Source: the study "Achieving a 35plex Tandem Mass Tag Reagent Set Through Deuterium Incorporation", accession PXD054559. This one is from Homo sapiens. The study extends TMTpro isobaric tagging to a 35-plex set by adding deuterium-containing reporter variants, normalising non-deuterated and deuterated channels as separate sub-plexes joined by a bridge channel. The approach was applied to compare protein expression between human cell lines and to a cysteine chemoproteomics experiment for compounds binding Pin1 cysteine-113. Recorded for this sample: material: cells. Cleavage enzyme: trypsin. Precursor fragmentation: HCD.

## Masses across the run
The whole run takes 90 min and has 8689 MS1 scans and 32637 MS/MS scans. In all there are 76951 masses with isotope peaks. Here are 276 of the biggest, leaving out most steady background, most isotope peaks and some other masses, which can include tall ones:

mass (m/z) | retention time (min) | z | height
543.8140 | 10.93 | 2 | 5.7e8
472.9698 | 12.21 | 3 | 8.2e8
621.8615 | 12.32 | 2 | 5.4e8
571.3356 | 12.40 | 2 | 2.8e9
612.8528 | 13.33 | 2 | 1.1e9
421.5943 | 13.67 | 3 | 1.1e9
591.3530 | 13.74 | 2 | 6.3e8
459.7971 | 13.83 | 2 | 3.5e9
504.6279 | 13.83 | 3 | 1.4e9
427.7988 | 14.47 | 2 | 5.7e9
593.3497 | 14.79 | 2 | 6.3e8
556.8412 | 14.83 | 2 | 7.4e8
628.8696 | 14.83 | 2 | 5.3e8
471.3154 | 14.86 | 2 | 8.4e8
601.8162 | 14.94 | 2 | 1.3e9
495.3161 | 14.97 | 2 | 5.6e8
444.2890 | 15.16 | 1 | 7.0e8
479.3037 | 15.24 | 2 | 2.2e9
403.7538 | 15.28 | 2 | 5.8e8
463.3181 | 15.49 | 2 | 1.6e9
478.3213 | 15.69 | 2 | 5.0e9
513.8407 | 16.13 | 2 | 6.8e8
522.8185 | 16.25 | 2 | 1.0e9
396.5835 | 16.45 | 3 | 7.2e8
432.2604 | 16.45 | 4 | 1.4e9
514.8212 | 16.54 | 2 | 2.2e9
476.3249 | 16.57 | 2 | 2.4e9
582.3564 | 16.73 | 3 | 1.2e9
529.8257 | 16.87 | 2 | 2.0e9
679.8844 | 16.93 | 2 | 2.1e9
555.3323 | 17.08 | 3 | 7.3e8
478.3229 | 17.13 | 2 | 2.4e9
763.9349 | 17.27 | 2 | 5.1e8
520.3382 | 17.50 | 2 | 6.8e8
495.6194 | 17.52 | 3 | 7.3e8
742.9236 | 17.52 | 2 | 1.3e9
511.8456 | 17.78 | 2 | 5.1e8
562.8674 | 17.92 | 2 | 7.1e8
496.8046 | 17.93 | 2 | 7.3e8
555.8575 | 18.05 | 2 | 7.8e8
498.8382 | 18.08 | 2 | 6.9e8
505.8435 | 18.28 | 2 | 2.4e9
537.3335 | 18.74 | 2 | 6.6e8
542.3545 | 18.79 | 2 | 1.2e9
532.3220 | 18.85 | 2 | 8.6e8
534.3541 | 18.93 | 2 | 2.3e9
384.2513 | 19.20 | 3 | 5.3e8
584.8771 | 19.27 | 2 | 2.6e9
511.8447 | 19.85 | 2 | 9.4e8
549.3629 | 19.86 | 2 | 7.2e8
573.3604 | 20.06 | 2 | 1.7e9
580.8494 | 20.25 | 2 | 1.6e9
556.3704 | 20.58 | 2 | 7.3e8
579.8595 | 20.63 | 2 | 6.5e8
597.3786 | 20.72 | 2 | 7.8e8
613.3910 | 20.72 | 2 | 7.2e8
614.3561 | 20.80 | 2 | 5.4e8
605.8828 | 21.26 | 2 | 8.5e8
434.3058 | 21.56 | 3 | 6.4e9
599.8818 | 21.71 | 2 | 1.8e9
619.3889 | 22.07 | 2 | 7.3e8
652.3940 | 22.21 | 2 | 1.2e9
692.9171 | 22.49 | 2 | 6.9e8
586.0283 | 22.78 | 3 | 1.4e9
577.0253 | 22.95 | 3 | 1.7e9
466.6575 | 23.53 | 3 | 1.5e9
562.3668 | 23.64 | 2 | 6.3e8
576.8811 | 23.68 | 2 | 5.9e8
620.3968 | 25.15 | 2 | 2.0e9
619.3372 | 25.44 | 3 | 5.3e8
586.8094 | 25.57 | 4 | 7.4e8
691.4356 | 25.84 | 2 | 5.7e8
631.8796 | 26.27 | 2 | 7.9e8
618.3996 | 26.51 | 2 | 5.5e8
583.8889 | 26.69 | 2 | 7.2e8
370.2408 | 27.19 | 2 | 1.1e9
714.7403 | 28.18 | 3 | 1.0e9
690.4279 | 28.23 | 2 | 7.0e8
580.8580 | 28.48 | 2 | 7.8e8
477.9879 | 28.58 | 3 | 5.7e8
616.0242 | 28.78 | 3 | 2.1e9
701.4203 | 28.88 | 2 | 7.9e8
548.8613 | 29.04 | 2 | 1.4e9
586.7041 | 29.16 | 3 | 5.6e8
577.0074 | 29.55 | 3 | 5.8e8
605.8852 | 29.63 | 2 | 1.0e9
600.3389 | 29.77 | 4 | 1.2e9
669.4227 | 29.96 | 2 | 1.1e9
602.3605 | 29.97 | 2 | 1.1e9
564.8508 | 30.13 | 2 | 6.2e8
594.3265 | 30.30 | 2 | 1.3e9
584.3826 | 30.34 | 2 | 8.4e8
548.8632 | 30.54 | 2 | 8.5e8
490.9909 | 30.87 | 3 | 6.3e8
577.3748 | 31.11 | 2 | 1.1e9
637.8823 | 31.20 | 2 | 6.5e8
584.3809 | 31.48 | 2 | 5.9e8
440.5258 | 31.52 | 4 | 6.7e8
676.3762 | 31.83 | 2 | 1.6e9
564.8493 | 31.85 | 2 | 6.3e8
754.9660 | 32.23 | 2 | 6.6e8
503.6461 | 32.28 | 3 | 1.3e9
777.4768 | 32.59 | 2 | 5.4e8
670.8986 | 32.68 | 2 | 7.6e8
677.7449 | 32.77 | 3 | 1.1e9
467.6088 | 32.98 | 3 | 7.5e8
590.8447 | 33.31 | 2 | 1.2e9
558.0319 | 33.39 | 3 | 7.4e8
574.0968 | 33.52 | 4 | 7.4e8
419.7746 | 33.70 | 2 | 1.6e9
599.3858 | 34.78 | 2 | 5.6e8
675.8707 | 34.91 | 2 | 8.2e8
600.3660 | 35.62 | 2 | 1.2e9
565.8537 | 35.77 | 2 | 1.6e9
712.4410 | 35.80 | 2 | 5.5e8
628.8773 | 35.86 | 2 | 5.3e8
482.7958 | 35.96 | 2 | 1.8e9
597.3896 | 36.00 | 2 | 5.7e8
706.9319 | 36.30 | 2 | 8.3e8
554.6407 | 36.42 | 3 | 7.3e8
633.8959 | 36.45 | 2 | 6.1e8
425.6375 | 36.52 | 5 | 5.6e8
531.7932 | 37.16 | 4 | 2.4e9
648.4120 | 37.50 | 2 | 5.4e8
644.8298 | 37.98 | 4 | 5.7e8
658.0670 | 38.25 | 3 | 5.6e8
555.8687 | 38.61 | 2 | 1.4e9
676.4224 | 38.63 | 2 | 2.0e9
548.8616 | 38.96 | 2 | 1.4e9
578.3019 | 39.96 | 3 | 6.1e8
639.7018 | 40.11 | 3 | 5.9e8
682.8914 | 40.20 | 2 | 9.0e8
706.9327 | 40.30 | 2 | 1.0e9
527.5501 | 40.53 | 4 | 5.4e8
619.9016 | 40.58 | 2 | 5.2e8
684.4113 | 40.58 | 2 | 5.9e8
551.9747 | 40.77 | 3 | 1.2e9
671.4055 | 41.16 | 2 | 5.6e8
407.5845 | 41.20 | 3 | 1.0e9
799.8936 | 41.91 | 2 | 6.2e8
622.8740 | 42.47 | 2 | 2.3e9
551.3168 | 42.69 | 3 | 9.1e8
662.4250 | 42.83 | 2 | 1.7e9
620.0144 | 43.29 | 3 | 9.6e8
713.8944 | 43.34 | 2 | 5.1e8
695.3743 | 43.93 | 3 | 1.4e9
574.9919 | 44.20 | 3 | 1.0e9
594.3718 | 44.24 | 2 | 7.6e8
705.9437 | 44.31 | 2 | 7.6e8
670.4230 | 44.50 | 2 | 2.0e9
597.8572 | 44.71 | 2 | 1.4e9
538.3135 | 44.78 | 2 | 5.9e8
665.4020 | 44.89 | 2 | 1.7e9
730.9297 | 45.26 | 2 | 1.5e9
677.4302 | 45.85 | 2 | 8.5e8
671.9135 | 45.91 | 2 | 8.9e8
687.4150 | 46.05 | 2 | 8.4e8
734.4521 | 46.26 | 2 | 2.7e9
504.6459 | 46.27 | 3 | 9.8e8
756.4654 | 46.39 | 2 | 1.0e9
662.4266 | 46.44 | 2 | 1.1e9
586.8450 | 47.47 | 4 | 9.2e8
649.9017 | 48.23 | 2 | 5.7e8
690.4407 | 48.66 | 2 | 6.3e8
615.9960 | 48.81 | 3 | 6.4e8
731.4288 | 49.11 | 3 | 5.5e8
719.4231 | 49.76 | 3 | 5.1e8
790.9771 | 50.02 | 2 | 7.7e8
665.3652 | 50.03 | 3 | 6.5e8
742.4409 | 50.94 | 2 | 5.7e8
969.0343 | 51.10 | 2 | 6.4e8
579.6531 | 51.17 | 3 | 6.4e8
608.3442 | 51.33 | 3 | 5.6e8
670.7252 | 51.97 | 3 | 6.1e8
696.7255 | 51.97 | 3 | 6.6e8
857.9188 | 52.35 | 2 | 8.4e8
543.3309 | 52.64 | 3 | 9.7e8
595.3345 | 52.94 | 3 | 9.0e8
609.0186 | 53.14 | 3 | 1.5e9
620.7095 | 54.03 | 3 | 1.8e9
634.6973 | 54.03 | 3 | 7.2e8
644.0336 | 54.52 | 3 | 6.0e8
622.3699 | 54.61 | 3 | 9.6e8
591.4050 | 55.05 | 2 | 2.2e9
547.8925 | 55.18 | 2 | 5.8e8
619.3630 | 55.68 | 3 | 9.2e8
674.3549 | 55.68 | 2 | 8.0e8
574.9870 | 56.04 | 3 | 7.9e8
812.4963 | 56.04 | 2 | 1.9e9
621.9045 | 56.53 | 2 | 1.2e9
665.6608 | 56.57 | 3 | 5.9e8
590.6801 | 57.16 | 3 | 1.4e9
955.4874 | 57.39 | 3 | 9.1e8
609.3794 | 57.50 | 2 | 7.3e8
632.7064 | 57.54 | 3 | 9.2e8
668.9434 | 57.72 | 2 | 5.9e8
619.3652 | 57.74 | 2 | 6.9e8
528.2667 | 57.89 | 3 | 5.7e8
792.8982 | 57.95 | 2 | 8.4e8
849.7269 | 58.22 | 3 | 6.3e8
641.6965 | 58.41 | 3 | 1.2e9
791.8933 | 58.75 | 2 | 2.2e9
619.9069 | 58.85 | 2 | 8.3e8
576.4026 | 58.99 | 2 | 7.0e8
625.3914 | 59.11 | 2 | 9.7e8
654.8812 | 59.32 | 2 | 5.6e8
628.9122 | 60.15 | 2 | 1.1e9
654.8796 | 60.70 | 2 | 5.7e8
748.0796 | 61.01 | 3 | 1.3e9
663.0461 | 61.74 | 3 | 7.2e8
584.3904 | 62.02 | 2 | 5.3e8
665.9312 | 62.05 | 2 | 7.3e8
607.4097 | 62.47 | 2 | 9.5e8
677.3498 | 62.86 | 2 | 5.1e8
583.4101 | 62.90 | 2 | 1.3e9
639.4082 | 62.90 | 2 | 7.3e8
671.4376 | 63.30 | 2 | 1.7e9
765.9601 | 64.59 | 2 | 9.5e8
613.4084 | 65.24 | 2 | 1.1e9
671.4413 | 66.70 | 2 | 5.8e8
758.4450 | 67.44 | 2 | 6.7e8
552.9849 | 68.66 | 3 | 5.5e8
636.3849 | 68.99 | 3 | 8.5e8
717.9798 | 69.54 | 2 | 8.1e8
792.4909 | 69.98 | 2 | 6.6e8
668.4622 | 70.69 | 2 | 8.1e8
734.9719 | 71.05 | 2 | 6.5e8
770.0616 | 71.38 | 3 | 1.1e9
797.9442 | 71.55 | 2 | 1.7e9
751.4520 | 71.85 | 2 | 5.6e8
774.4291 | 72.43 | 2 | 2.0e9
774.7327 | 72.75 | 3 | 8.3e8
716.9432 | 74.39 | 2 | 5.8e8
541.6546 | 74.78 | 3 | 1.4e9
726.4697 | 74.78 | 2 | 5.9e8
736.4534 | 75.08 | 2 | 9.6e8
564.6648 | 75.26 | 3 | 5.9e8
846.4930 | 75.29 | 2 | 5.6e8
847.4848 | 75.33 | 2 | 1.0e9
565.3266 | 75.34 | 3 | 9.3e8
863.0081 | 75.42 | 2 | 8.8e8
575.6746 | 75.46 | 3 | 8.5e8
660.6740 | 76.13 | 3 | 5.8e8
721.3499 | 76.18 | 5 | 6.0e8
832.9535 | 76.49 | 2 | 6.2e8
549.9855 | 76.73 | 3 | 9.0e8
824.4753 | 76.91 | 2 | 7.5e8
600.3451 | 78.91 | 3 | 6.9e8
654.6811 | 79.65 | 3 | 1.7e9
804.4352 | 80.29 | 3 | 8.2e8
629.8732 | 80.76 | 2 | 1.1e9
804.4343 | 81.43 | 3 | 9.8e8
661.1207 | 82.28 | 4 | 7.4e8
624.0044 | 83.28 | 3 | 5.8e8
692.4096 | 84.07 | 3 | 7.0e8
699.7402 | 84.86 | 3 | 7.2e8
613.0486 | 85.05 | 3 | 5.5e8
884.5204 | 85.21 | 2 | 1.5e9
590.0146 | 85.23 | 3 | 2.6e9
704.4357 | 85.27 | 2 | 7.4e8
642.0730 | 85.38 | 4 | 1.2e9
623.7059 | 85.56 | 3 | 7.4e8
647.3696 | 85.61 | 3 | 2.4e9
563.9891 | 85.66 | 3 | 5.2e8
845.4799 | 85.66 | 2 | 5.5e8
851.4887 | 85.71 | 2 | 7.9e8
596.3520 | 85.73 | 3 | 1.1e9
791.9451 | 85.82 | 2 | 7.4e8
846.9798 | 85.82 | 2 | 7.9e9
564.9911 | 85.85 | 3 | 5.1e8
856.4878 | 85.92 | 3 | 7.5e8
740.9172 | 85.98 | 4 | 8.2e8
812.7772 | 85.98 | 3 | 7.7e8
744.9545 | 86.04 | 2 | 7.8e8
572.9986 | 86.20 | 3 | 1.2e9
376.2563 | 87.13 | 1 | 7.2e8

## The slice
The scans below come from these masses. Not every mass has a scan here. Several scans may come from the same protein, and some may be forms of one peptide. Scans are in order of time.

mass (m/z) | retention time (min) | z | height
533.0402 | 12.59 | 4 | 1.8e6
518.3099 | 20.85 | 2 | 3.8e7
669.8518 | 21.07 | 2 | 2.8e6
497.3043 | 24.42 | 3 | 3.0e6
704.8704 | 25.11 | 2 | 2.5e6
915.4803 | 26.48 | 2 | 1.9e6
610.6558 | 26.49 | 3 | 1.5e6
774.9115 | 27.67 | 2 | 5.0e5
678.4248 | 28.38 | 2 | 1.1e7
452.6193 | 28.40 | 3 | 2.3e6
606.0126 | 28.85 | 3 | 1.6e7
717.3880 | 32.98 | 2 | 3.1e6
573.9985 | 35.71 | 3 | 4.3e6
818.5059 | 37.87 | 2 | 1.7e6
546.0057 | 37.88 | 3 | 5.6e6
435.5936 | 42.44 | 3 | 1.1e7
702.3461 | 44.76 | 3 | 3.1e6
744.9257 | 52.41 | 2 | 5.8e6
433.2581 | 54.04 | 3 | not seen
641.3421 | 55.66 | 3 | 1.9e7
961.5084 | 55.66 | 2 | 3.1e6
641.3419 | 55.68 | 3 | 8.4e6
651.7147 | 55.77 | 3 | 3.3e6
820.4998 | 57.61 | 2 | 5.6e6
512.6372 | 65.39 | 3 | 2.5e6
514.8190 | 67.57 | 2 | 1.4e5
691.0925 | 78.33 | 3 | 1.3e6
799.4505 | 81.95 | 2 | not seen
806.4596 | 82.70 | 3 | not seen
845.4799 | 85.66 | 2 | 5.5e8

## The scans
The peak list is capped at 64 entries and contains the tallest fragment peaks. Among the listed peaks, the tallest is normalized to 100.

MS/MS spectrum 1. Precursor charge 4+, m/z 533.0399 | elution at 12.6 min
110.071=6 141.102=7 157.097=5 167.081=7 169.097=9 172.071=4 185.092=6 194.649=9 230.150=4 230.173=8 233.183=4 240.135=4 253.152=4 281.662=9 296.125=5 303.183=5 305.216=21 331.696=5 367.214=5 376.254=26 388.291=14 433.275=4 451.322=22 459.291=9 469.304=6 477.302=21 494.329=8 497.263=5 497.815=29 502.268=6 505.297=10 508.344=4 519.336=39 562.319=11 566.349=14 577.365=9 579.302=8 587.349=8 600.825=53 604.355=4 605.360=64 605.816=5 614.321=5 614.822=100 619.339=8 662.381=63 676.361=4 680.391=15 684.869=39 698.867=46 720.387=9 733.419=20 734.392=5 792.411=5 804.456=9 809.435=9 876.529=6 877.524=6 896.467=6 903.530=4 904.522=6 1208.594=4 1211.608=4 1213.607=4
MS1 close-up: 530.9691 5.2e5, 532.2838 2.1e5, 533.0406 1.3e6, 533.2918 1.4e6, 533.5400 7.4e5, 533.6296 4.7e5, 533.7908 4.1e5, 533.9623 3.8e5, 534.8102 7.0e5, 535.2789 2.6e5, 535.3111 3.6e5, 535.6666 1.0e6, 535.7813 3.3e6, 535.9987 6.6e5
Peptide call: (tmtpro)-AEGGGGGGRPGAPAAGD(-h2o)GK(tmtpro)
Estimated probability: 0.90
Protein: Heterogeneous nuclear ribonucleoprotein U (HNRNPU, Q00839)
What each peak is:
internal AP-CO: 141.102
internal AP: 169.097
internal GGG: 172.071
internal APA: 240.135
y3^2+: 303.183
intact tag: 305.216
y4^2+: 331.696
y5^2+: 367.214
b1: 376.254
y1: 451.322
a2: 477.302
b9^2+: 502.268
b2: 505.297
y2: 508.344
b3: 562.319
b11^2+: 579.302
y3-H2O: 587.349
y3: 605.360
b12-H2O^2+: 605.816
b12^2+: 614.822
b4: 619.339
y4: 662.381
b5: 676.361
b14^2+: 698.867
y5: 733.419
b15^2+: 734.392
y6: 804.456
b12-NH3: 1211.608

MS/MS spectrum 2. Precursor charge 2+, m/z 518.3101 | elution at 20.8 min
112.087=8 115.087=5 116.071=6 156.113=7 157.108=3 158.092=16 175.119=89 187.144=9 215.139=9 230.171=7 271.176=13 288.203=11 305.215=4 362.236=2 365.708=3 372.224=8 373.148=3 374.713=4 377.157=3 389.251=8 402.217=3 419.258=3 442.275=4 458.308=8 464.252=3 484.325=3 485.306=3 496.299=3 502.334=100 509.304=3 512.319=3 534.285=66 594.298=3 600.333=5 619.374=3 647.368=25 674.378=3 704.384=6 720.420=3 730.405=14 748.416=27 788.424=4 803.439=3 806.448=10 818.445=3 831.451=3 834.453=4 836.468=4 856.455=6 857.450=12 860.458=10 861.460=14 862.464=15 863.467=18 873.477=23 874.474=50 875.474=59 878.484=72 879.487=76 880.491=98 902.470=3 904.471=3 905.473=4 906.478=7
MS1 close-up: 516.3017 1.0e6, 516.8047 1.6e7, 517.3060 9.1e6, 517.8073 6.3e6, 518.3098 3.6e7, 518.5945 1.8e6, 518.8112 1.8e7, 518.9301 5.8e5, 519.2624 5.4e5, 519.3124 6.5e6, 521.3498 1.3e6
Peptide call: (tmtpro)-GGDITLR
Estimated probability: 0.99
Protein: Protein NDRG2 (NDRG2, Q9UN36)
What each peak is:
imm. R-NH3: 112.087
y1-H2O: 157.108
y1-NH3: 158.092
y1: 175.119
y2-NH3: 271.176
y2: 288.203
intact tag: 305.215
b1: 362.236
y3-NH3: 372.224
y3: 389.251
b2: 419.258
y4-H2O: 484.325
y4-NH3: 485.306
y4: 502.334
p-H2O^2+: 509.304
b3: 534.285
y5-NH3: 600.333
a4: 619.374
b4: 647.368
y6: 674.378
a5: 720.420
b5-H2O: 730.405
b5: 748.416

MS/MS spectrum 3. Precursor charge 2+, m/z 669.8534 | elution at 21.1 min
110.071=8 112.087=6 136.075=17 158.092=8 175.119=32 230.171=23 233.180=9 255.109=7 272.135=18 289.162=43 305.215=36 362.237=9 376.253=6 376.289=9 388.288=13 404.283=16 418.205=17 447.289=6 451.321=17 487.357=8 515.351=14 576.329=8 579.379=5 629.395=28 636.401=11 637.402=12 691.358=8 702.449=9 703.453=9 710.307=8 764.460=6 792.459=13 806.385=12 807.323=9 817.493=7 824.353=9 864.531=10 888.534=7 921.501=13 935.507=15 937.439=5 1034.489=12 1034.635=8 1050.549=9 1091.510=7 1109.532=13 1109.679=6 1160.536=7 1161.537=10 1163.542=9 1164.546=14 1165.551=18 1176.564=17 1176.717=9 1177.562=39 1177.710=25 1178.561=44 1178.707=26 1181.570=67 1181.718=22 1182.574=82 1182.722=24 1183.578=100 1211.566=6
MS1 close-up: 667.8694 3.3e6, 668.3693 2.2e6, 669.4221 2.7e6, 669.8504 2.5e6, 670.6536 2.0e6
Peptide call: (tmtpro)-PLNYEENR
Estimated probability: 0.99
Protein: Desmocollin-3 (DSC3, Q14574), a common contaminant
What each peak is:
imm. R-NH3: 112.087
imm. Y: 136.075
y1-NH3: 158.092
y1: 175.119
y2-NH3: 272.135
y2: 289.162
intact tag: 305.215
y3: 418.205
a2: 487.357
b2: 515.351
b3: 629.395
y5: 710.307
a4: 764.460
b4: 792.459
y6-NH3: 807.323
y6: 824.353
b5: 921.501
y7: 937.439
b6: 1050.549

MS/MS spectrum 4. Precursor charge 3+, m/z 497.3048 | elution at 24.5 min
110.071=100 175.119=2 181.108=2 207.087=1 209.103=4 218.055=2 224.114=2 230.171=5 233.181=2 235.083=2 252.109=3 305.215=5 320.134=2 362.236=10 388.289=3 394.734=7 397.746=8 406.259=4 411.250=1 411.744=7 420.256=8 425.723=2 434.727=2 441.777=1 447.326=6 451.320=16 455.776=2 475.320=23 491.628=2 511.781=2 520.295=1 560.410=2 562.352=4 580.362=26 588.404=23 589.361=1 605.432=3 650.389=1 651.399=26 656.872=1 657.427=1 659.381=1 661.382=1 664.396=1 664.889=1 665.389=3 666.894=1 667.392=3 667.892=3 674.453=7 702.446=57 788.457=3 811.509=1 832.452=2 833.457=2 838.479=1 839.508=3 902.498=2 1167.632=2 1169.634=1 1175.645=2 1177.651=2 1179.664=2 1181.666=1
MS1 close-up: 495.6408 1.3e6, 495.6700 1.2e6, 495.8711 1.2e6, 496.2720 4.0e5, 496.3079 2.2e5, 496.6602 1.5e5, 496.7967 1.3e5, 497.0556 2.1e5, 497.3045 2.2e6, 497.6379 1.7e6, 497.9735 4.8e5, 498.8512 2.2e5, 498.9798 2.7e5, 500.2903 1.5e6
Peptide call: (tmtpro)-GILNHAEK(tmtpro)
Estimated probability: 0.99
Protein: Protein PRR14L (PRR14L, Q5THK1)
What each peak is:
imm. H: 110.071
internal HA-CO: 181.108
internal HA: 209.103
internal NH-CO: 224.114
internal NH: 252.109
intact tag: 305.215
b1: 362.236
y4^2+: 394.734
b5-H2O^2+: 411.250
b5-NH3^2+: 411.744
b5^2+: 420.256
a2: 447.326
y1: 451.320
b6^2+: 455.776
b2: 475.320
p-NH3^3+: 491.628
b7-NH3^2+: 511.781
b7^2+: 520.295
a3: 560.410
y2-H2O: 562.352
y2: 580.362
b3: 588.404
y3: 651.399
a4: 674.453
b4: 702.446
y4: 788.457
a5: 811.509
b5: 839.508
y5: 902.498

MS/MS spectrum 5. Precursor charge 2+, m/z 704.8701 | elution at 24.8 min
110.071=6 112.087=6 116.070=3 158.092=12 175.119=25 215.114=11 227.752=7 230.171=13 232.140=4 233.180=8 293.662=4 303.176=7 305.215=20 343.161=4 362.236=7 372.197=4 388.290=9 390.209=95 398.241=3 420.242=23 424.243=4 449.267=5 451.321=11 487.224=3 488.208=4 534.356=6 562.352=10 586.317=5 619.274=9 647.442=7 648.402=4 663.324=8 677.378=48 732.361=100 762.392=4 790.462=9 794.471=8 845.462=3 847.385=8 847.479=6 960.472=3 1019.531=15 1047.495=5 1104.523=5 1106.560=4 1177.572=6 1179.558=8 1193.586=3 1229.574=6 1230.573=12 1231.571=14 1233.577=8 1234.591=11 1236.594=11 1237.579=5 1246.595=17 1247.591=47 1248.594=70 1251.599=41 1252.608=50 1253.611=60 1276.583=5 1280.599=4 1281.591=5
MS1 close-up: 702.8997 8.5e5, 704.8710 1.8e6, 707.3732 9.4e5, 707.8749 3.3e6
Peptide call: (tmtpro)-GSLDLGGDSAGR
Estimated probability: 0.99
Protein: Heterogeneous nuclear ribonucleoprotein U (HNRNPU, Q00839)
What each peak is:
imm. R-NH3: 112.087
y1-NH3: 158.092
y1: 175.119
y2-NH3: 215.114
y2: 232.140
y3: 303.176
intact tag: 305.215
internal DLGG: 343.161
b1: 362.236
y4-H2O: 372.197
y4: 390.209
b2: 449.267
y5-H2O: 487.224
y5-NH3: 488.208
a3: 534.356
b3: 562.352
y7: 619.274
b4: 677.378
y8: 732.361
b5: 790.462
y9: 847.385
b6: 847.479
y10: 960.472
b8: 1019.531
y11: 1047.495
b9: 1106.560

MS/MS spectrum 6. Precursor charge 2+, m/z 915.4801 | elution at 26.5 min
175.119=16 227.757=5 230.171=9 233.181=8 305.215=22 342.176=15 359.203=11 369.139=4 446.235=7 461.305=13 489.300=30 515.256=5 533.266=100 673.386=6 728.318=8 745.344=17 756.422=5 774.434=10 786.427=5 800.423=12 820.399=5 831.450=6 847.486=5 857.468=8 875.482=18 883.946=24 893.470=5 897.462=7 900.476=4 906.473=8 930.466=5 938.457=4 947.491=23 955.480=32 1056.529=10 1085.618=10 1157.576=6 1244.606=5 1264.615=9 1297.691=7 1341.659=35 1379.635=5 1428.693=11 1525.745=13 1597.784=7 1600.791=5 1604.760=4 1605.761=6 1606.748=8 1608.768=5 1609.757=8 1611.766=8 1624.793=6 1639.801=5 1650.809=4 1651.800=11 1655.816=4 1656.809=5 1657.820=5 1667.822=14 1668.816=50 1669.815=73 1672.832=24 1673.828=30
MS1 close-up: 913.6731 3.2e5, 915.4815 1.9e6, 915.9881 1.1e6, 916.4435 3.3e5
Peptide call: (tmtpro)-PSPSTTPLPDSSPSR
Estimated probability: 0.99
Protein: NHS-like protein 1 (NHSL1, Q5SYE7)
What each peak is:
y1: 175.119
intact tag: 305.215
y3-NH3: 342.176
y3: 359.203
y4: 446.235
a2: 461.305
b2: 489.300
y5-H2O: 515.256
y5: 533.266
b4: 673.386
y7-NH3: 728.318
y7: 745.344
b5-H2O: 756.422
b5: 774.434
a6: 847.486
b6-H2O: 857.468
b6: 875.482
p-H2O^2+: 906.473
y9-NH3: 938.457
y9: 955.480
y10: 1056.529
b8: 1085.618
y11: 1157.576
y12: 1244.606
b10: 1297.691
y13: 1341.659
y14: 1428.693

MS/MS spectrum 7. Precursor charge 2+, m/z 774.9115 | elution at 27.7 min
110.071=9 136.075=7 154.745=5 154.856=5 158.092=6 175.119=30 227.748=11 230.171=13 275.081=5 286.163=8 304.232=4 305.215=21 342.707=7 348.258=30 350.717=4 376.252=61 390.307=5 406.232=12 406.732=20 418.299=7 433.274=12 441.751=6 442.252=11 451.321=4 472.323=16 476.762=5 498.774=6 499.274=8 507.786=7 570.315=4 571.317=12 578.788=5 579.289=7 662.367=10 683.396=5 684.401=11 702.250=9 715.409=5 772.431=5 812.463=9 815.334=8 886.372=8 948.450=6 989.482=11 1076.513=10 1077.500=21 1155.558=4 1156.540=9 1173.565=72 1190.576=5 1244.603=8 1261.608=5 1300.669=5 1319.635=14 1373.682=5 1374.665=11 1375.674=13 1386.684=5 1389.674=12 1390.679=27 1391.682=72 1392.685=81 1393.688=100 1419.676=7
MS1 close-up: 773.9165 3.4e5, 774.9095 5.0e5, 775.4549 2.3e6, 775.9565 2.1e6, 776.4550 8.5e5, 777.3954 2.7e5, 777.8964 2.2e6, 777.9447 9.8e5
Peptide call: (tmtpro)-APSGC(cam)GGGELALR
Estimated probability: 0.99
Protein: DNA-binding protein inhibitor ID-4 (ID4, P47928)
What each peak is:
y1-NH3: 158.092
y1: 175.119
internal GC(cam)G: 275.081
intact tag: 305.215
a1: 348.258
b1: 376.252
y4: 472.323
y7: 715.409
y8: 772.431
b8: 948.450
y10: 989.482
y11: 1076.513
b9: 1077.500
y12-H2O: 1155.558
y12-NH3: 1156.540
y12: 1173.565
b10: 1190.576
b11: 1261.608

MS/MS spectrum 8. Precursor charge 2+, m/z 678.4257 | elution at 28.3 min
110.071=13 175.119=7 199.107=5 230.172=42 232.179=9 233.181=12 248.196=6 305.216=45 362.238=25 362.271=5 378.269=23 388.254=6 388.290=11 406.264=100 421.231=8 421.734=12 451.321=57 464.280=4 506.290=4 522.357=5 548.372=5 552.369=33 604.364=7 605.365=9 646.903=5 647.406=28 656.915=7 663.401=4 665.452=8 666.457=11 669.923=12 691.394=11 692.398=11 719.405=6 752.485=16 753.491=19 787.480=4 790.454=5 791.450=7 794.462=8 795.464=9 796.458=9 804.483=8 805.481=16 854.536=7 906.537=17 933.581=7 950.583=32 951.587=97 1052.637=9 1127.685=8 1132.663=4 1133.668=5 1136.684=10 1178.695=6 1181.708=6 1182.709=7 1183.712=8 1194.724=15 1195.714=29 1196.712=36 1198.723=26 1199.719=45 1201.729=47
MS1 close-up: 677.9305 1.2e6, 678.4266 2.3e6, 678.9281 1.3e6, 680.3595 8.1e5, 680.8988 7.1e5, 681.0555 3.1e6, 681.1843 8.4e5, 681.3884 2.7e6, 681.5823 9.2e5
Peptide call: (tmtpro)-TPTSLTK(tmtpro)
Estimated probability: 0.98
Protein: Metal-response element-binding transcription factor 2 (MTF2, Q9Y483)
What each peak is:
intact tag: 305.216
a1: 378.269
b1: 406.264
y1: 451.321
y2: 552.369
b3: 604.364
a4: 663.401
y3: 665.452
b4: 691.394
y4: 752.485
b5: 804.483
y6: 950.583

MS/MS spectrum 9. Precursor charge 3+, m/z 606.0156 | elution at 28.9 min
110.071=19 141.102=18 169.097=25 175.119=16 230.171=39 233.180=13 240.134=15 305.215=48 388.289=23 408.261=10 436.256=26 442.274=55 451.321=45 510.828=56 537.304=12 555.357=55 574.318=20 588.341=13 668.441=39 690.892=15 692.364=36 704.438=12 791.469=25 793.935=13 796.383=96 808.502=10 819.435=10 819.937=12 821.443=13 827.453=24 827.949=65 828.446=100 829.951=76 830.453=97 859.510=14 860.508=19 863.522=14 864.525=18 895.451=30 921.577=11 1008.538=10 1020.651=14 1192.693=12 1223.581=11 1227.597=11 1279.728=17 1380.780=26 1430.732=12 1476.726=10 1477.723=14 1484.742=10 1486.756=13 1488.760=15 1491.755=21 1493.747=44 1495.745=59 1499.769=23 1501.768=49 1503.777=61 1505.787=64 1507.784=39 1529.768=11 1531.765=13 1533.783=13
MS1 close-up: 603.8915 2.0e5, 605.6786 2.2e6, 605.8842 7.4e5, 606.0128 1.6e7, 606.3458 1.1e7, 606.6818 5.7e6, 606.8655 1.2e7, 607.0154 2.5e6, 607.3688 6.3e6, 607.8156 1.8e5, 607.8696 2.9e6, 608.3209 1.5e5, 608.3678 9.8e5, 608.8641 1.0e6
Peptide call: (tmtpro)-MTSGDVLSNRK(tmtpro)
Estimated probability: 0.99
Protein: Golgi-resident adenosine 3',5'-bisphosphate 3'-phosphatase (BPNT2, Q9NX62)
What each peak is:
intact tag: 305.215
a1: 408.261
b1: 436.256
y1: 451.321
y6^2+: 510.828
b2: 537.304
y8-NH3^2+: 588.341
y10^2+: 690.892
y3-NH3: 704.438
y4-NH3: 791.469
b5: 796.383
y4: 808.502
b6: 895.451
y5: 921.577
b7: 1008.538
y6: 1020.651
y8: 1192.693
y9: 1279.728
y10: 1380.780

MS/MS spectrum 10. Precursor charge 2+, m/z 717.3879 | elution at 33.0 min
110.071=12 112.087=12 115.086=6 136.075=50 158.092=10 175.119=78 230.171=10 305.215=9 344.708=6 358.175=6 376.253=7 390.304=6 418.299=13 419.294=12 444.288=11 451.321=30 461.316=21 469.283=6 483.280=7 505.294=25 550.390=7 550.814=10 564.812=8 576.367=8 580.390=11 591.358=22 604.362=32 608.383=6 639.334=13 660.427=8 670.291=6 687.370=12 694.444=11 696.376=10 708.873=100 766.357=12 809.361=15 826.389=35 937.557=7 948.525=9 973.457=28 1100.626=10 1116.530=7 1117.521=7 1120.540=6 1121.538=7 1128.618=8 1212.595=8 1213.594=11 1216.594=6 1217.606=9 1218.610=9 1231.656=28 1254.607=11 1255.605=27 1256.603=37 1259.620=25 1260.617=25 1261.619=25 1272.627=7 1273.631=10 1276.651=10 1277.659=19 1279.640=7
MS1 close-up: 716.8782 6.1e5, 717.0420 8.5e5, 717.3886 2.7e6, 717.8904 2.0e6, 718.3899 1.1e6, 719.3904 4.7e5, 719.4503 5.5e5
Peptide call: (tmtpro)-RFPPYYMR
Estimated probability: 0.95
Protein: Y-box-binding protein 1 (YBX1, P67809)
What each peak is:
imm. R-NH3: 112.087
imm. Y: 136.075
y1-NH3: 158.092
y1: 175.119
intact tag: 305.215
internal PPY: 358.175
b1: 461.316
b5^2+: 483.280
b6^2+: 564.812
a2: 580.390
b2-NH3: 591.358
b2: 608.383
p-NH3^2+: 708.873
y6-NH3: 809.361
y6: 826.389
b5-NH3: 948.525
y7: 973.457
a6: 1100.626
b6: 1128.618

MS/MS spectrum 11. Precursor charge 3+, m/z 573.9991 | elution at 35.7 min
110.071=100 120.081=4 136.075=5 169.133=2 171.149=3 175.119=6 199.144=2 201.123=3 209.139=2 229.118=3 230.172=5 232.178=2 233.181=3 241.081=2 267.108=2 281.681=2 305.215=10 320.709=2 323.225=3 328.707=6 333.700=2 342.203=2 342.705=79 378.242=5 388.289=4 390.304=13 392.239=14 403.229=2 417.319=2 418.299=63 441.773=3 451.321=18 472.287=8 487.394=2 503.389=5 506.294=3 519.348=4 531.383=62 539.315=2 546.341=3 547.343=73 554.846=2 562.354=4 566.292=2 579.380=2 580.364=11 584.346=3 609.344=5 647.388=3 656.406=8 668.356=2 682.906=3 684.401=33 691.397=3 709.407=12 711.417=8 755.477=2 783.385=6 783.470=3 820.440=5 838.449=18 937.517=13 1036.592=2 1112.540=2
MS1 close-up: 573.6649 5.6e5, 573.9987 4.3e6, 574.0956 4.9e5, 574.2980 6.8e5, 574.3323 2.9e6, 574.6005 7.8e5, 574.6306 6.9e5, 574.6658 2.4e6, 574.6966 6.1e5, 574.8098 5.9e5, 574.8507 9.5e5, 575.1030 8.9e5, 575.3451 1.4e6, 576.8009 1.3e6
Peptide call: (tmtpro)-LEHVVEEEK(tmtpro)
Estimated probability: 0.99
Protein: Replication factor C subunit 5 (RFC5, P40937)
What each peak is:
imm. H: 110.071
internal VV-CO: 171.149
internal VV: 199.144
internal VE-CO: 201.123
internal VE: 229.118
internal EH: 267.108
y2-H2O^2+: 281.681
intact tag: 305.215
b3-H2O^2+: 333.700
b3^2+: 342.705
a1: 390.304
b4^2+: 392.239
b1: 418.299
b5^2+: 441.773
y1: 451.321
b6^2+: 506.294
a2: 519.348
b2: 547.343
y2-H2O: 562.354
y2: 580.364
a3: 656.406
b3: 684.401
y3-H2O: 691.397
y3: 709.407
a4: 755.477
b4: 783.470
y4-H2O: 820.440
y4: 838.449
y5: 937.517
y6: 1036.592
Probably mixed in: (tmtpro)-SFEDLTDHPVTR [z=3] - y1 175.119, y4 472.287, b2 539.315, y5 609.344, b3 668.356, b4 783.385, b7 1112.540

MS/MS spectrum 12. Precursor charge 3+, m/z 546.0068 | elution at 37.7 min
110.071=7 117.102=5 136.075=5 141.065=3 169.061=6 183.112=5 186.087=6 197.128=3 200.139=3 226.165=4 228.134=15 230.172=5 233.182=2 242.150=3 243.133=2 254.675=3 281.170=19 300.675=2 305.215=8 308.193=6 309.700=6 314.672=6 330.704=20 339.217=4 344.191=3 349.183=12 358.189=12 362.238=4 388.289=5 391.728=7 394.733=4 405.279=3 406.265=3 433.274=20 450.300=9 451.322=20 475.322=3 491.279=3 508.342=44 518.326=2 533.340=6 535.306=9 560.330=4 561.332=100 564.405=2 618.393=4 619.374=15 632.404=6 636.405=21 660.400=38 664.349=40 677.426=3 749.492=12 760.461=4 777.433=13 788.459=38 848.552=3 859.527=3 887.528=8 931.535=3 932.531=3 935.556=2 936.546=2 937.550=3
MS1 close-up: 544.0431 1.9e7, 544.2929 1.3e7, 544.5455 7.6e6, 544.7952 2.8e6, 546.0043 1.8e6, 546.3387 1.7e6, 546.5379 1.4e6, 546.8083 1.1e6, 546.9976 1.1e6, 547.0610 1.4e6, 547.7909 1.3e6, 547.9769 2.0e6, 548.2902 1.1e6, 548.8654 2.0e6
Peptide call: (tmtpro)-GAQVQVLQGK(tmtpro)
Estimated probability: 0.99
Protein: Supervillin (SVIL, O95425)
What each peak is:
internal QG: 186.087
internal QV-CO: 200.139
y1^2+: 226.165
internal QV: 228.134
internal LQ: 242.150
y2^2+: 254.675
intact tag: 305.215
b1: 362.238
a2: 405.279
b2: 433.274
y1: 451.322
y2: 508.342
a3: 533.340
b3: 561.332
y3-H2O: 618.393
y3-NH3: 619.374
a4: 632.404
y3: 636.405
b4: 660.400
y4: 749.492
a5: 760.461
b5: 788.459
y5: 848.552
b6: 887.528

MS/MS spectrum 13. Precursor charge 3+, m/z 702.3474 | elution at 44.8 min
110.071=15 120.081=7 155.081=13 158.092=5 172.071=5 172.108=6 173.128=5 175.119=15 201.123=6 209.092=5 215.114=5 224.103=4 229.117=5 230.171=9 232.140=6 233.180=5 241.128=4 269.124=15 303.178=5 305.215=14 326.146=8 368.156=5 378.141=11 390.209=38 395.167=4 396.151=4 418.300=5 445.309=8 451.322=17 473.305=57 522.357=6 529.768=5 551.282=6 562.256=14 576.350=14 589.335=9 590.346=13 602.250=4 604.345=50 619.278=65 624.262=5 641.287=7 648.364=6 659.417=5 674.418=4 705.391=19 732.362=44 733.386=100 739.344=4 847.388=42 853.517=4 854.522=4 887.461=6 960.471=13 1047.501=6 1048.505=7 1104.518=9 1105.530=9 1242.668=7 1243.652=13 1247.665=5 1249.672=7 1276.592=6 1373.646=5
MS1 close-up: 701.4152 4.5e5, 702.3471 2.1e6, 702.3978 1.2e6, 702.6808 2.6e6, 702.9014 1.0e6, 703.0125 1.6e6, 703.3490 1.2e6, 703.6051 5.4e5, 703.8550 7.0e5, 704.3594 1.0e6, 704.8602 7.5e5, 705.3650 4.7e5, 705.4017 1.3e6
Against scan 5, the neutral mass is about 696.29 Da heavier. The peaks in common include scan 5's y2, y3, y4, y7, y8, y9, y10 and y11.
Peptide call: (tmtpro)-PAMEPGNGSLDLGGDSAGR
Estimated probability: 0.99
Protein: Heterogeneous nuclear ribonucleoprotein U (HNRNPU, Q00839)
What each peak is:
internal PG: 155.081
y1-NH3: 158.092
internal GN: 172.071
internal SL-CO: 173.128
y1: 175.119
internal SL: 201.123
y2-NH3: 215.114
internal LD: 229.117
y2: 232.140
internal PGN: 269.124
y3: 303.178
intact tag: 305.215
internal PGNG: 326.146
y4: 390.209
a2: 445.309
b2: 473.305
y6: 562.256
a3: 576.350
y7-NH3: 602.250
b3: 604.345
y7: 619.278
a4: 705.391
y8: 732.362
b4: 733.386
y9: 847.388
b6: 887.461
y10: 960.471
y11: 1047.501
y11 13C: 1048.505
y12: 1104.518
y12 13C: 1105.530

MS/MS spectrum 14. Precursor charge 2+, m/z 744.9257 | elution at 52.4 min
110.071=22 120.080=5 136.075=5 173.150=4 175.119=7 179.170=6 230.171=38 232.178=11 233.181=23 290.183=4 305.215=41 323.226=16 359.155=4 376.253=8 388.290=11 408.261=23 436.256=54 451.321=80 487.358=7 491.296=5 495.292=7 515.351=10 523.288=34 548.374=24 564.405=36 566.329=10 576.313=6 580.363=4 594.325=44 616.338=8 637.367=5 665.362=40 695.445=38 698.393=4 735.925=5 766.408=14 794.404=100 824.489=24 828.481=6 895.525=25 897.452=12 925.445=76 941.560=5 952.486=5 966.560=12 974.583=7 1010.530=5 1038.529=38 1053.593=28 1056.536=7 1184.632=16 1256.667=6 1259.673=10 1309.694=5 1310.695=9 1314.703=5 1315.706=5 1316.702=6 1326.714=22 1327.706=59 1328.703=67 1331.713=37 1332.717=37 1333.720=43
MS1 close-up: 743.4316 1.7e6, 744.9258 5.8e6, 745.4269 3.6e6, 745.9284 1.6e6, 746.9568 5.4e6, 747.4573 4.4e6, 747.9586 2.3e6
Peptide call: (tmtpro)-MSAAEMLK(tmtpro)
Estimated probability: 0.99
Protein: NHS-like protein 1 (NHSL1, Q5SYE7)
What each peak is:
intact tag: 305.215
internal SAAE: 359.155
a1: 408.261
b1: 436.256
y1: 451.321
a2: 495.292
b2: 523.288
y2: 564.405
a3: 566.329
b3-H2O: 576.313
b3: 594.325
a4: 637.367
b4: 665.362
y3: 695.445
p-H2O^2+: 735.925
a5: 766.408
b5: 794.404
y4: 824.489
y5: 895.525
a6: 897.452
b6: 925.445
y6: 966.560
a7: 1010.530
b7: 1038.529
y7: 1053.593

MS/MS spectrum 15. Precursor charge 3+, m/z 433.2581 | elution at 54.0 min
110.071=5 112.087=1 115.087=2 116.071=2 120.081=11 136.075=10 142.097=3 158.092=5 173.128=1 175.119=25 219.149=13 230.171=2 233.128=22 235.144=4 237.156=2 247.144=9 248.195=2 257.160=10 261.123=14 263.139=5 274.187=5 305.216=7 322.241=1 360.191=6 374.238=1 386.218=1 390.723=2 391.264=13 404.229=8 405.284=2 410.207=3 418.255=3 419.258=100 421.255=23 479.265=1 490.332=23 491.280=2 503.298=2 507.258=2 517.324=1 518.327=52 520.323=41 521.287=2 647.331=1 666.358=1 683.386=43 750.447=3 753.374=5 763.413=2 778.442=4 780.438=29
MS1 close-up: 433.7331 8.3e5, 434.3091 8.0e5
Peptide call: (tmtpro)-NVPYVFVR
Estimated probability: 0.99
Protein: NHP2-like protein 1 (SNU13, P55769)
What each peak is:
imm. R-NH3: 112.087
imm. F: 120.081
imm. Y: 136.075
y1-NH3: 158.092
y1: 175.119
internal VF-CO: 219.149
internal PY-CO: 233.128
internal YV-CO: 235.144
internal VF: 247.144
y2-NH3: 257.160
internal PY: 261.123
internal YV: 263.139
y2: 274.187
intact tag: 305.216
internal VPY: 360.191
y6^2+: 390.723
a1: 391.264
y3-NH3: 404.229
internal YVF: 410.207
b1: 419.258
y3: 421.255
a2: 490.332
y4-NH3: 503.298
internal PYVF: 507.258
b2: 518.327
y4: 520.323
y5-NH3: 666.358
y5: 683.386
a4: 750.447
y6-NH3: 763.413
b4: 778.442
y6: 780.438

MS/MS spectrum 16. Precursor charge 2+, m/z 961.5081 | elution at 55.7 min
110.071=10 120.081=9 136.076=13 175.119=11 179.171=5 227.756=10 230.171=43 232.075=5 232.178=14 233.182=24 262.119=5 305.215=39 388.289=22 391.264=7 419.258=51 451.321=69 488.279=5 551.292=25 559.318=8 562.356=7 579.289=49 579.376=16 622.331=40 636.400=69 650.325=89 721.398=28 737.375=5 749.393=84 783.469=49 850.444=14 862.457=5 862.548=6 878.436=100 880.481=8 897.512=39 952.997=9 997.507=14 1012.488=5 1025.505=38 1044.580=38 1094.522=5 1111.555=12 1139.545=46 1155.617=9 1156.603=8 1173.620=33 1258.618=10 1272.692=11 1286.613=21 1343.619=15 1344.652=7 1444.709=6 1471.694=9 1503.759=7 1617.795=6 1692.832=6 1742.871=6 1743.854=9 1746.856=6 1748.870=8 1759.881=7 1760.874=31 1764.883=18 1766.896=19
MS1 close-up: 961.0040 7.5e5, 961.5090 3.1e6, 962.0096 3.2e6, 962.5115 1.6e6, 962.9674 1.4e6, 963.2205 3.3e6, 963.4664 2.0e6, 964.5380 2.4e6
Peptide call: (tmtpro)-NC(cam)AVEFNFGQK(tmtpro)
Estimated probability: 0.99
Protein: Heterogeneous nuclear ribonucleoprotein U (HNRNPU, Q00839)
What each peak is:
imm. F: 120.081
internal C(cam)A: 232.075
internal FN: 262.119
intact tag: 305.215
a1: 391.264
b1: 419.258
y1: 451.321
a2: 551.292
y2-NH3: 562.356
b2: 579.289
y2: 579.376
a3: 622.331
y3: 636.400
b3: 650.325
a4: 721.398
b4: 749.393
y4: 783.469
a5: 850.444
b5: 878.436
y5-NH3: 880.481
y5: 897.512
p-NH3^2+: 952.997
a6: 997.507
b6: 1025.505
y6: 1044.580
a7: 1111.555
b7: 1139.545
y7-H2O: 1155.617
y7-NH3: 1156.603
y7: 1173.620
a8: 1258.618
y8: 1272.692
b8: 1286.613
b10: 1471.694
y10: 1503.759

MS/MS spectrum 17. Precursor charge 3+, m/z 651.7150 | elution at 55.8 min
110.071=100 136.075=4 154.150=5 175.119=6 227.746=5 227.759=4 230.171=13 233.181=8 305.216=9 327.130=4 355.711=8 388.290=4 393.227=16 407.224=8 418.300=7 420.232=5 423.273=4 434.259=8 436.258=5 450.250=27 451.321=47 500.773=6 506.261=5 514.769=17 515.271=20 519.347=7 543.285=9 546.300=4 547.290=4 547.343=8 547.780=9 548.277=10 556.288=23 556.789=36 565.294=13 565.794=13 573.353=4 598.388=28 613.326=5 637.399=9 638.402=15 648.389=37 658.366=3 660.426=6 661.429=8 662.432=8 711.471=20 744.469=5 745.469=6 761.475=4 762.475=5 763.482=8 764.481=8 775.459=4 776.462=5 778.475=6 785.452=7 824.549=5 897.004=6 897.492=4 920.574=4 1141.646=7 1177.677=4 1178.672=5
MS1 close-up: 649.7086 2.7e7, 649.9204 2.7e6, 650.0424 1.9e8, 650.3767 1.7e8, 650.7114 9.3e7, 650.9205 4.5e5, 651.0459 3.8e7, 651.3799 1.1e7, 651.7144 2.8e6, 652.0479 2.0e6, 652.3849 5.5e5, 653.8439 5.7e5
Peptide call: (tmtpro)-LTEHNETILFK(tmtpro)
Estimated probability: 0.99
Protein: Supervillin (SVIL, O95425)
What each peak is:
imm. H: 110.071
intact tag: 305.216
b4^2+: 393.227
b1: 418.300
b5^2+: 450.250
y1: 451.321
b6-NH3^2+: 506.261
b6^2+: 514.769
b6^2+ 13C: 515.271
b2: 519.347
b7-H2O^2+: 556.288
b7^2+: 565.294
b7^2+ 13C: 565.794
y2: 598.388
b8-NH3^2+: 613.326
b3: 648.389
y3: 711.471
b4: 785.452
y4: 824.549

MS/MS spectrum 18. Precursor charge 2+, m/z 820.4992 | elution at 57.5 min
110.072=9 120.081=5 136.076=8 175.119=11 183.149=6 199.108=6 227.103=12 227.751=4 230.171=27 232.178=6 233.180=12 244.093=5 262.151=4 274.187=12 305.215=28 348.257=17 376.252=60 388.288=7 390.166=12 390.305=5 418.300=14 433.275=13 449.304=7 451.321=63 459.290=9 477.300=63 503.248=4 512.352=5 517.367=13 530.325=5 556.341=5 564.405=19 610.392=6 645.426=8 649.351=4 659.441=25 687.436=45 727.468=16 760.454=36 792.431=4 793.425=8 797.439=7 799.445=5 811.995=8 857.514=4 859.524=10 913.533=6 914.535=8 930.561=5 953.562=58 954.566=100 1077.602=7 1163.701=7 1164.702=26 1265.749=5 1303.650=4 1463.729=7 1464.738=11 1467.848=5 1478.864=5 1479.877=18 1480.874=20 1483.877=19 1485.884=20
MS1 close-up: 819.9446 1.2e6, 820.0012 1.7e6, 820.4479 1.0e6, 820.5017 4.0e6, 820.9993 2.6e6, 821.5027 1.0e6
Peptide call: (tmtpro)-ATPIPEYLK(tmtpro)
Estimated probability: 0.99
Protein: DDB1- and CUL4-associated factor 16 (DCAF16, Q9NXF7)
What each peak is:
imm. Y: 136.076
intact tag: 305.215
a1: 348.257
b1: 376.252
internal PEY: 390.166
a2: 449.304
y1: 451.321
b2-H2O: 459.290
b2: 477.300
internal IPEY: 503.248
b3-H2O: 556.341
y2: 564.405
a4: 659.441
b4: 687.436
y3: 727.468
p-NH3^2+: 811.995
b6: 913.533
y5: 953.562
y7: 1163.701

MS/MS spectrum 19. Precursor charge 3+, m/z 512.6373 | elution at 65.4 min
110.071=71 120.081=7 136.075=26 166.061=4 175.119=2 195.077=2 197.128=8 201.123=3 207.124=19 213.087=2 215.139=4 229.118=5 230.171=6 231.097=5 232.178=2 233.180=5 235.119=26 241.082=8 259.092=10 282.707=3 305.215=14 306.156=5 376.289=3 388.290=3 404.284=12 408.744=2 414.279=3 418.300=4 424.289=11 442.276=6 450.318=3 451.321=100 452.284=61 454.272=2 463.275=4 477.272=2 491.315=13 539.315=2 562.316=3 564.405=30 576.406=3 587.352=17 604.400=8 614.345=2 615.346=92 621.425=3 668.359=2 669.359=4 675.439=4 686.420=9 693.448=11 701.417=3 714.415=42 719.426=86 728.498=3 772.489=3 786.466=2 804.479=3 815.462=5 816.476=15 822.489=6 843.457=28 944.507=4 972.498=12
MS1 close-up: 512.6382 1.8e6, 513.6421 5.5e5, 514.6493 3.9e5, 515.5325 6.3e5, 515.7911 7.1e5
Peptide call: (tmtpro)-FYVEELK(tmtpro)
Estimated probability: 0.99
Protein: Pre-mRNA-processing factor 40 homolog B (PRPF40B, Q6NWY9)
What each peak is:
imm. F: 120.081
imm. Y: 136.075
internal VE-CO: 201.123
internal VE: 229.118
internal EE-CO: 231.097
internal EE-H2O: 241.082
internal EE: 259.092
y2^2+: 282.707
intact tag: 305.215
a1: 424.289
y1: 451.321
b1: 452.284
y2: 564.405
a2: 587.352
b2: 615.346
y3-H2O: 675.439
a3: 686.420
y3: 693.448
b3: 714.415
y4-H2O: 804.479
a4: 815.462
y4: 822.489
b4: 843.457
a5: 944.507
b5: 972.498

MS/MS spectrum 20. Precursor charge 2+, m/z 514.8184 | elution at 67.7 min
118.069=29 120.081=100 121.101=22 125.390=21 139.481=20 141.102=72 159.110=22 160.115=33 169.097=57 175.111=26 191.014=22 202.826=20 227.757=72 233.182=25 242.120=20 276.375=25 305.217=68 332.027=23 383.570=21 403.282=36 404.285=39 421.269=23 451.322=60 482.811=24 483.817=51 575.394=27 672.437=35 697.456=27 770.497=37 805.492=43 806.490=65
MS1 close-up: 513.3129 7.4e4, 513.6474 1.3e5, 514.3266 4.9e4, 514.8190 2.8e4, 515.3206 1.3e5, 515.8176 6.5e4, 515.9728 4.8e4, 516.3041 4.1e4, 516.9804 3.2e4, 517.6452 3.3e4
Peptide call: not identified

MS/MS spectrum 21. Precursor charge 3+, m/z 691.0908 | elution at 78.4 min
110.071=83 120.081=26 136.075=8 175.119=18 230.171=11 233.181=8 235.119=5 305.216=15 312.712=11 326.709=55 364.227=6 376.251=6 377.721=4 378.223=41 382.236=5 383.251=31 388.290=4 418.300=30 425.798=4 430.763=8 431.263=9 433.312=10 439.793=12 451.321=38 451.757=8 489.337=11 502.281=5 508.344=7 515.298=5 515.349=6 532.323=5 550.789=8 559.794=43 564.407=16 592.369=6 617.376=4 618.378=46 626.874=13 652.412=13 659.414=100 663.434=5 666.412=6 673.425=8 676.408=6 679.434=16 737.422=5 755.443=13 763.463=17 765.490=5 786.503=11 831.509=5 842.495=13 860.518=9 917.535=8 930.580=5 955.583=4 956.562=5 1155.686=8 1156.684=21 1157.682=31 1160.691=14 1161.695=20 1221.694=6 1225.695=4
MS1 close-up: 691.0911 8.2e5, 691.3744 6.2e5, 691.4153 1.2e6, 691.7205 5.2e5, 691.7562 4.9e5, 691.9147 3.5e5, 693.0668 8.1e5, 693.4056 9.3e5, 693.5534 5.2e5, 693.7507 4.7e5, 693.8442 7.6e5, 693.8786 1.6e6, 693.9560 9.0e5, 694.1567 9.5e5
Peptide call: (tmtpro)-LPHLLLYGPPGTGK(tmtpro)
Estimated probability: 0.99
Protein: Replication factor C subunit 5 (RFC5, P40937)
What each peak is:
imm. H: 110.071
imm. Y: 136.075
intact tag: 305.216
b3^2+: 326.709
y5^2+: 382.236
b4^2+: 383.251
b1: 418.300
y6^2+: 430.763
y6^2+ 13C: 431.263
y1-H2O: 433.312
b5^2+: 439.793
y1: 451.321
y2: 508.344
b2: 515.349
y3-NH3: 592.369
b3: 652.412
y4: 666.412
y5: 763.463
b4: 765.490
y6: 860.518
y7: 917.535
Probably mixed in: (tmtpro)-M(ox)VSVLPIFR [z=2] - y1 175.119, y4 532.323, b4 737.422, y7 831.509, y8 930.580

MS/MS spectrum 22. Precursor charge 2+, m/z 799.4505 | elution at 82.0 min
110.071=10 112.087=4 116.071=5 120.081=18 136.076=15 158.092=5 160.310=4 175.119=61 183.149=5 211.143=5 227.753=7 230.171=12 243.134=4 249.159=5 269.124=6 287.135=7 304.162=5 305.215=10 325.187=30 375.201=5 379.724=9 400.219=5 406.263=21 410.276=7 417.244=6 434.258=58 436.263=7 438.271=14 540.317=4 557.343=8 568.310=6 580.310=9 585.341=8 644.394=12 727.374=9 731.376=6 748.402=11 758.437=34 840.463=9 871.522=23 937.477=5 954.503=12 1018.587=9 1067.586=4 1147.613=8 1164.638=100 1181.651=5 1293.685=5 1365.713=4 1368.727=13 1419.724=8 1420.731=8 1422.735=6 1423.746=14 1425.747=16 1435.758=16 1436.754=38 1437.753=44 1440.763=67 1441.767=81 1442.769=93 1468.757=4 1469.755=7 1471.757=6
Peptide call: (tmtpro)-EPLNLFYIER
Estimated probability: 0.99
Protein: Desmocollin-3 (DSC3, Q14574), a common contaminant
What each peak is:
imm. R-NH3: 112.087
imm. F: 120.081
imm. Y: 136.076
y1-NH3: 158.092
y1: 175.119
internal PL-CO: 183.149
internal PL: 211.143
internal IE: 243.134
y2-NH3: 287.135
y2: 304.162
intact tag: 305.215
internal PLN: 325.187
internal NLF: 375.201
y3-NH3: 400.219
a1: 406.263
y3: 417.244
b1: 434.258
internal PLNL: 438.271
y4: 580.310
internal PLNLF: 585.341
b3: 644.394
y5: 727.374
internal PLNLFY: 748.402
b4: 758.437
y6: 840.463
b5: 871.522
y7-NH3: 937.477
y7: 954.503
b6: 1018.587
y8: 1067.586
y9-NH3: 1147.613
y9: 1164.638
b7: 1181.651

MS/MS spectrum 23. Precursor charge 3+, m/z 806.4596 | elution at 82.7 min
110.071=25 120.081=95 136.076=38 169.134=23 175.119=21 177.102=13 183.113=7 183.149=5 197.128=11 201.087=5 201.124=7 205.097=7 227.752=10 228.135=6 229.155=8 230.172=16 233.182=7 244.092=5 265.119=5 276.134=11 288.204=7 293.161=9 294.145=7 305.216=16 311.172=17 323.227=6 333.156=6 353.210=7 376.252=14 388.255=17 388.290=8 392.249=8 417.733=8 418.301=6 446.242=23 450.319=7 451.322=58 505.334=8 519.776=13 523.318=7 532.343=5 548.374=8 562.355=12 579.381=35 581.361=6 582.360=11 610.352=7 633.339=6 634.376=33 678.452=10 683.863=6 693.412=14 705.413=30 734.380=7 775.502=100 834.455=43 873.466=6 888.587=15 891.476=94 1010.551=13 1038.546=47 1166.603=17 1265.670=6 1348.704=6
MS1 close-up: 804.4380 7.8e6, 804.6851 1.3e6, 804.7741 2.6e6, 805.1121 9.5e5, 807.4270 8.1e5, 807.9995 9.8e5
Peptide call: (tmtpro)-SLEAEGFQVTYLPVQK(tmtpro)
Estimated probability: 0.99
Protein: Cysteine desulfurase (NFS1, Q9Y697)
What each peak is:
imm. F: 120.081
imm. Y: 136.076
internal PV-CO: 169.134
internal GF-CO: 177.102
internal VT-H2O: 183.113
internal PV: 197.128
internal EA: 201.087
internal VT: 201.124
internal GF: 205.097
internal QV: 228.135
internal TY: 265.119
internal FQ: 276.134
intact tag: 305.216
internal GFQ: 333.156
y4^2+: 388.255
b1: 392.249
y1: 451.322
b2: 505.334
y2-NH3: 562.355
y2: 579.381
b3: 634.376
y3: 678.452
b4: 705.413
y4: 775.502
b5: 834.455
b6-H2O: 873.466
y5: 888.587
b6: 891.476
a7: 1010.551
b7: 1038.546
b8: 1166.603
b9: 1265.670
b10-H2O: 1348.704

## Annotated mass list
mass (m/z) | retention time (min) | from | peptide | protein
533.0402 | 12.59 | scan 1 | (tmtpro)-AEGGGGGGRPGAPAAGD(-h2o)GK(tmtpro) | HNRNPU
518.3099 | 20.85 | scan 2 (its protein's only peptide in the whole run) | (tmtpro)-GGDITLR | NDRG2 (rests on one peptide)
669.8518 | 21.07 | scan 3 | (tmtpro)-PLNYEENR | DSC3, a contaminant
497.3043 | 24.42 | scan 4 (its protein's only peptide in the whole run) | (tmtpro)-GILNHAEK(tmtpro) | PRR14L (rests on one peptide)
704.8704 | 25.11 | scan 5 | (tmtpro)-GSLDLGGDSAGR | HNRNPU
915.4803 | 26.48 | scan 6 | (tmtpro)-PSPSTTPLPDSSPSR | NHSL1
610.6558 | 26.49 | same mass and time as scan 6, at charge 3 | (tmtpro)-PSPSTTPLPDSSPSR | NHSL1
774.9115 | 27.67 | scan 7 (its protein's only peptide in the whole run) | (tmtpro)-APSGC(cam)GGGELALR | ID4 (rests on one peptide)
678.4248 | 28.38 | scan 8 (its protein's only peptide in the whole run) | (tmtpro)-TPTSLTK(tmtpro) | MTF2 (rests on one peptide)
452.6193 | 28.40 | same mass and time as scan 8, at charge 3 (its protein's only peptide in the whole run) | (tmtpro)-TPTSLTK(tmtpro) | MTF2 (rests on one peptide)
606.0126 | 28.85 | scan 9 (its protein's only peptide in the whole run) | (tmtpro)-MTSGDVLSNRK(tmtpro) | BPNT2 (rests on one peptide)
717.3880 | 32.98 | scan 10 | (tmtpro)-RFPPYYMR | YBX1
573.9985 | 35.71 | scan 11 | (tmtpro)-LEHVVEEEK(tmtpro) | RFC5
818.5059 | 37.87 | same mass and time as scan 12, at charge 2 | (tmtpro)-GAQVQVLQGK(tmtpro) | SVIL
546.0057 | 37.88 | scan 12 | (tmtpro)-GAQVQVLQGK(tmtpro) | SVIL
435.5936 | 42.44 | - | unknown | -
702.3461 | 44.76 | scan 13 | (tmtpro)-PAMEPGNGSLDLGGDSAGR | HNRNPU
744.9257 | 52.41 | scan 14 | (tmtpro)-MSAAEMLK(tmtpro) | NHSL1
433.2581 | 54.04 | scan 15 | (tmtpro)-NVPYVFVR | SNU13
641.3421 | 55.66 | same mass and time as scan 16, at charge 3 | (tmtpro)-NC(cam)AVEFNFGQK(tmtpro) | HNRNPU
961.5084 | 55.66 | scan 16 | (tmtpro)-NC(cam)AVEFNFGQK(tmtpro) | HNRNPU
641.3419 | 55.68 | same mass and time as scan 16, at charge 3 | (tmtpro)-NC(cam)AVEFNFGQK(tmtpro) | HNRNPU
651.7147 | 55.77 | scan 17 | (tmtpro)-LTEHNETILFK(tmtpro) | SVIL
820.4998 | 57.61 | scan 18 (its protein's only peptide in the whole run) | (tmtpro)-ATPIPEYLK(tmtpro) | DCAF16 (rests on one peptide)
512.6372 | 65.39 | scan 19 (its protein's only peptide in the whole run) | (tmtpro)-FYVEELK(tmtpro) | PRPF40B (rests on one peptide)
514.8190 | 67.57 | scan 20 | unknown | -
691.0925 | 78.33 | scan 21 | (tmtpro)-LPHLLLYGPPGTGK(tmtpro) | RFC5
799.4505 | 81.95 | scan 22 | (tmtpro)-EPLNLFYIER | DSC3, a contaminant
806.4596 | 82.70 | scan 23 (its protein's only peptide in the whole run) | (tmtpro)-SLEAEGFQVTYLPVQK(tmtpro) | NFS1 (rests on one peptide)
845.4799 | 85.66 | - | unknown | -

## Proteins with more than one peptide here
- Scans 1, 5, 13 and 16: 4 peptides of Heterogeneous nuclear ribonucleoprotein U (HNRNPU, Q00839). These scans cover residues 51-69, 216-234 and 452-462 of its 825 residues.
- Scans 3 and 22: 2 peptides of Desmocollin-3 (DSC3, Q14574), a common contaminant. These scans cover residues 181-190 and 422-429 of its 896 residues.
- Scans 6 and 14: 2 peptides of NHS-like protein 1 (NHSL1, Q5SYE7). These scans cover residues 1180-1194 and 1440-1447 of its 1610 residues.
- Scans 11 and 21: 2 peptides of Replication factor C subunit 5 (RFC5, P40937). These scans cover residues 53-66 and 186-194 of its 340 residues.
- Scans 12 and 17: 2 peptides of Supervillin (SVIL, O95425). These scans cover residues 1666-1676 and 1841-1850 of its 2214 residues.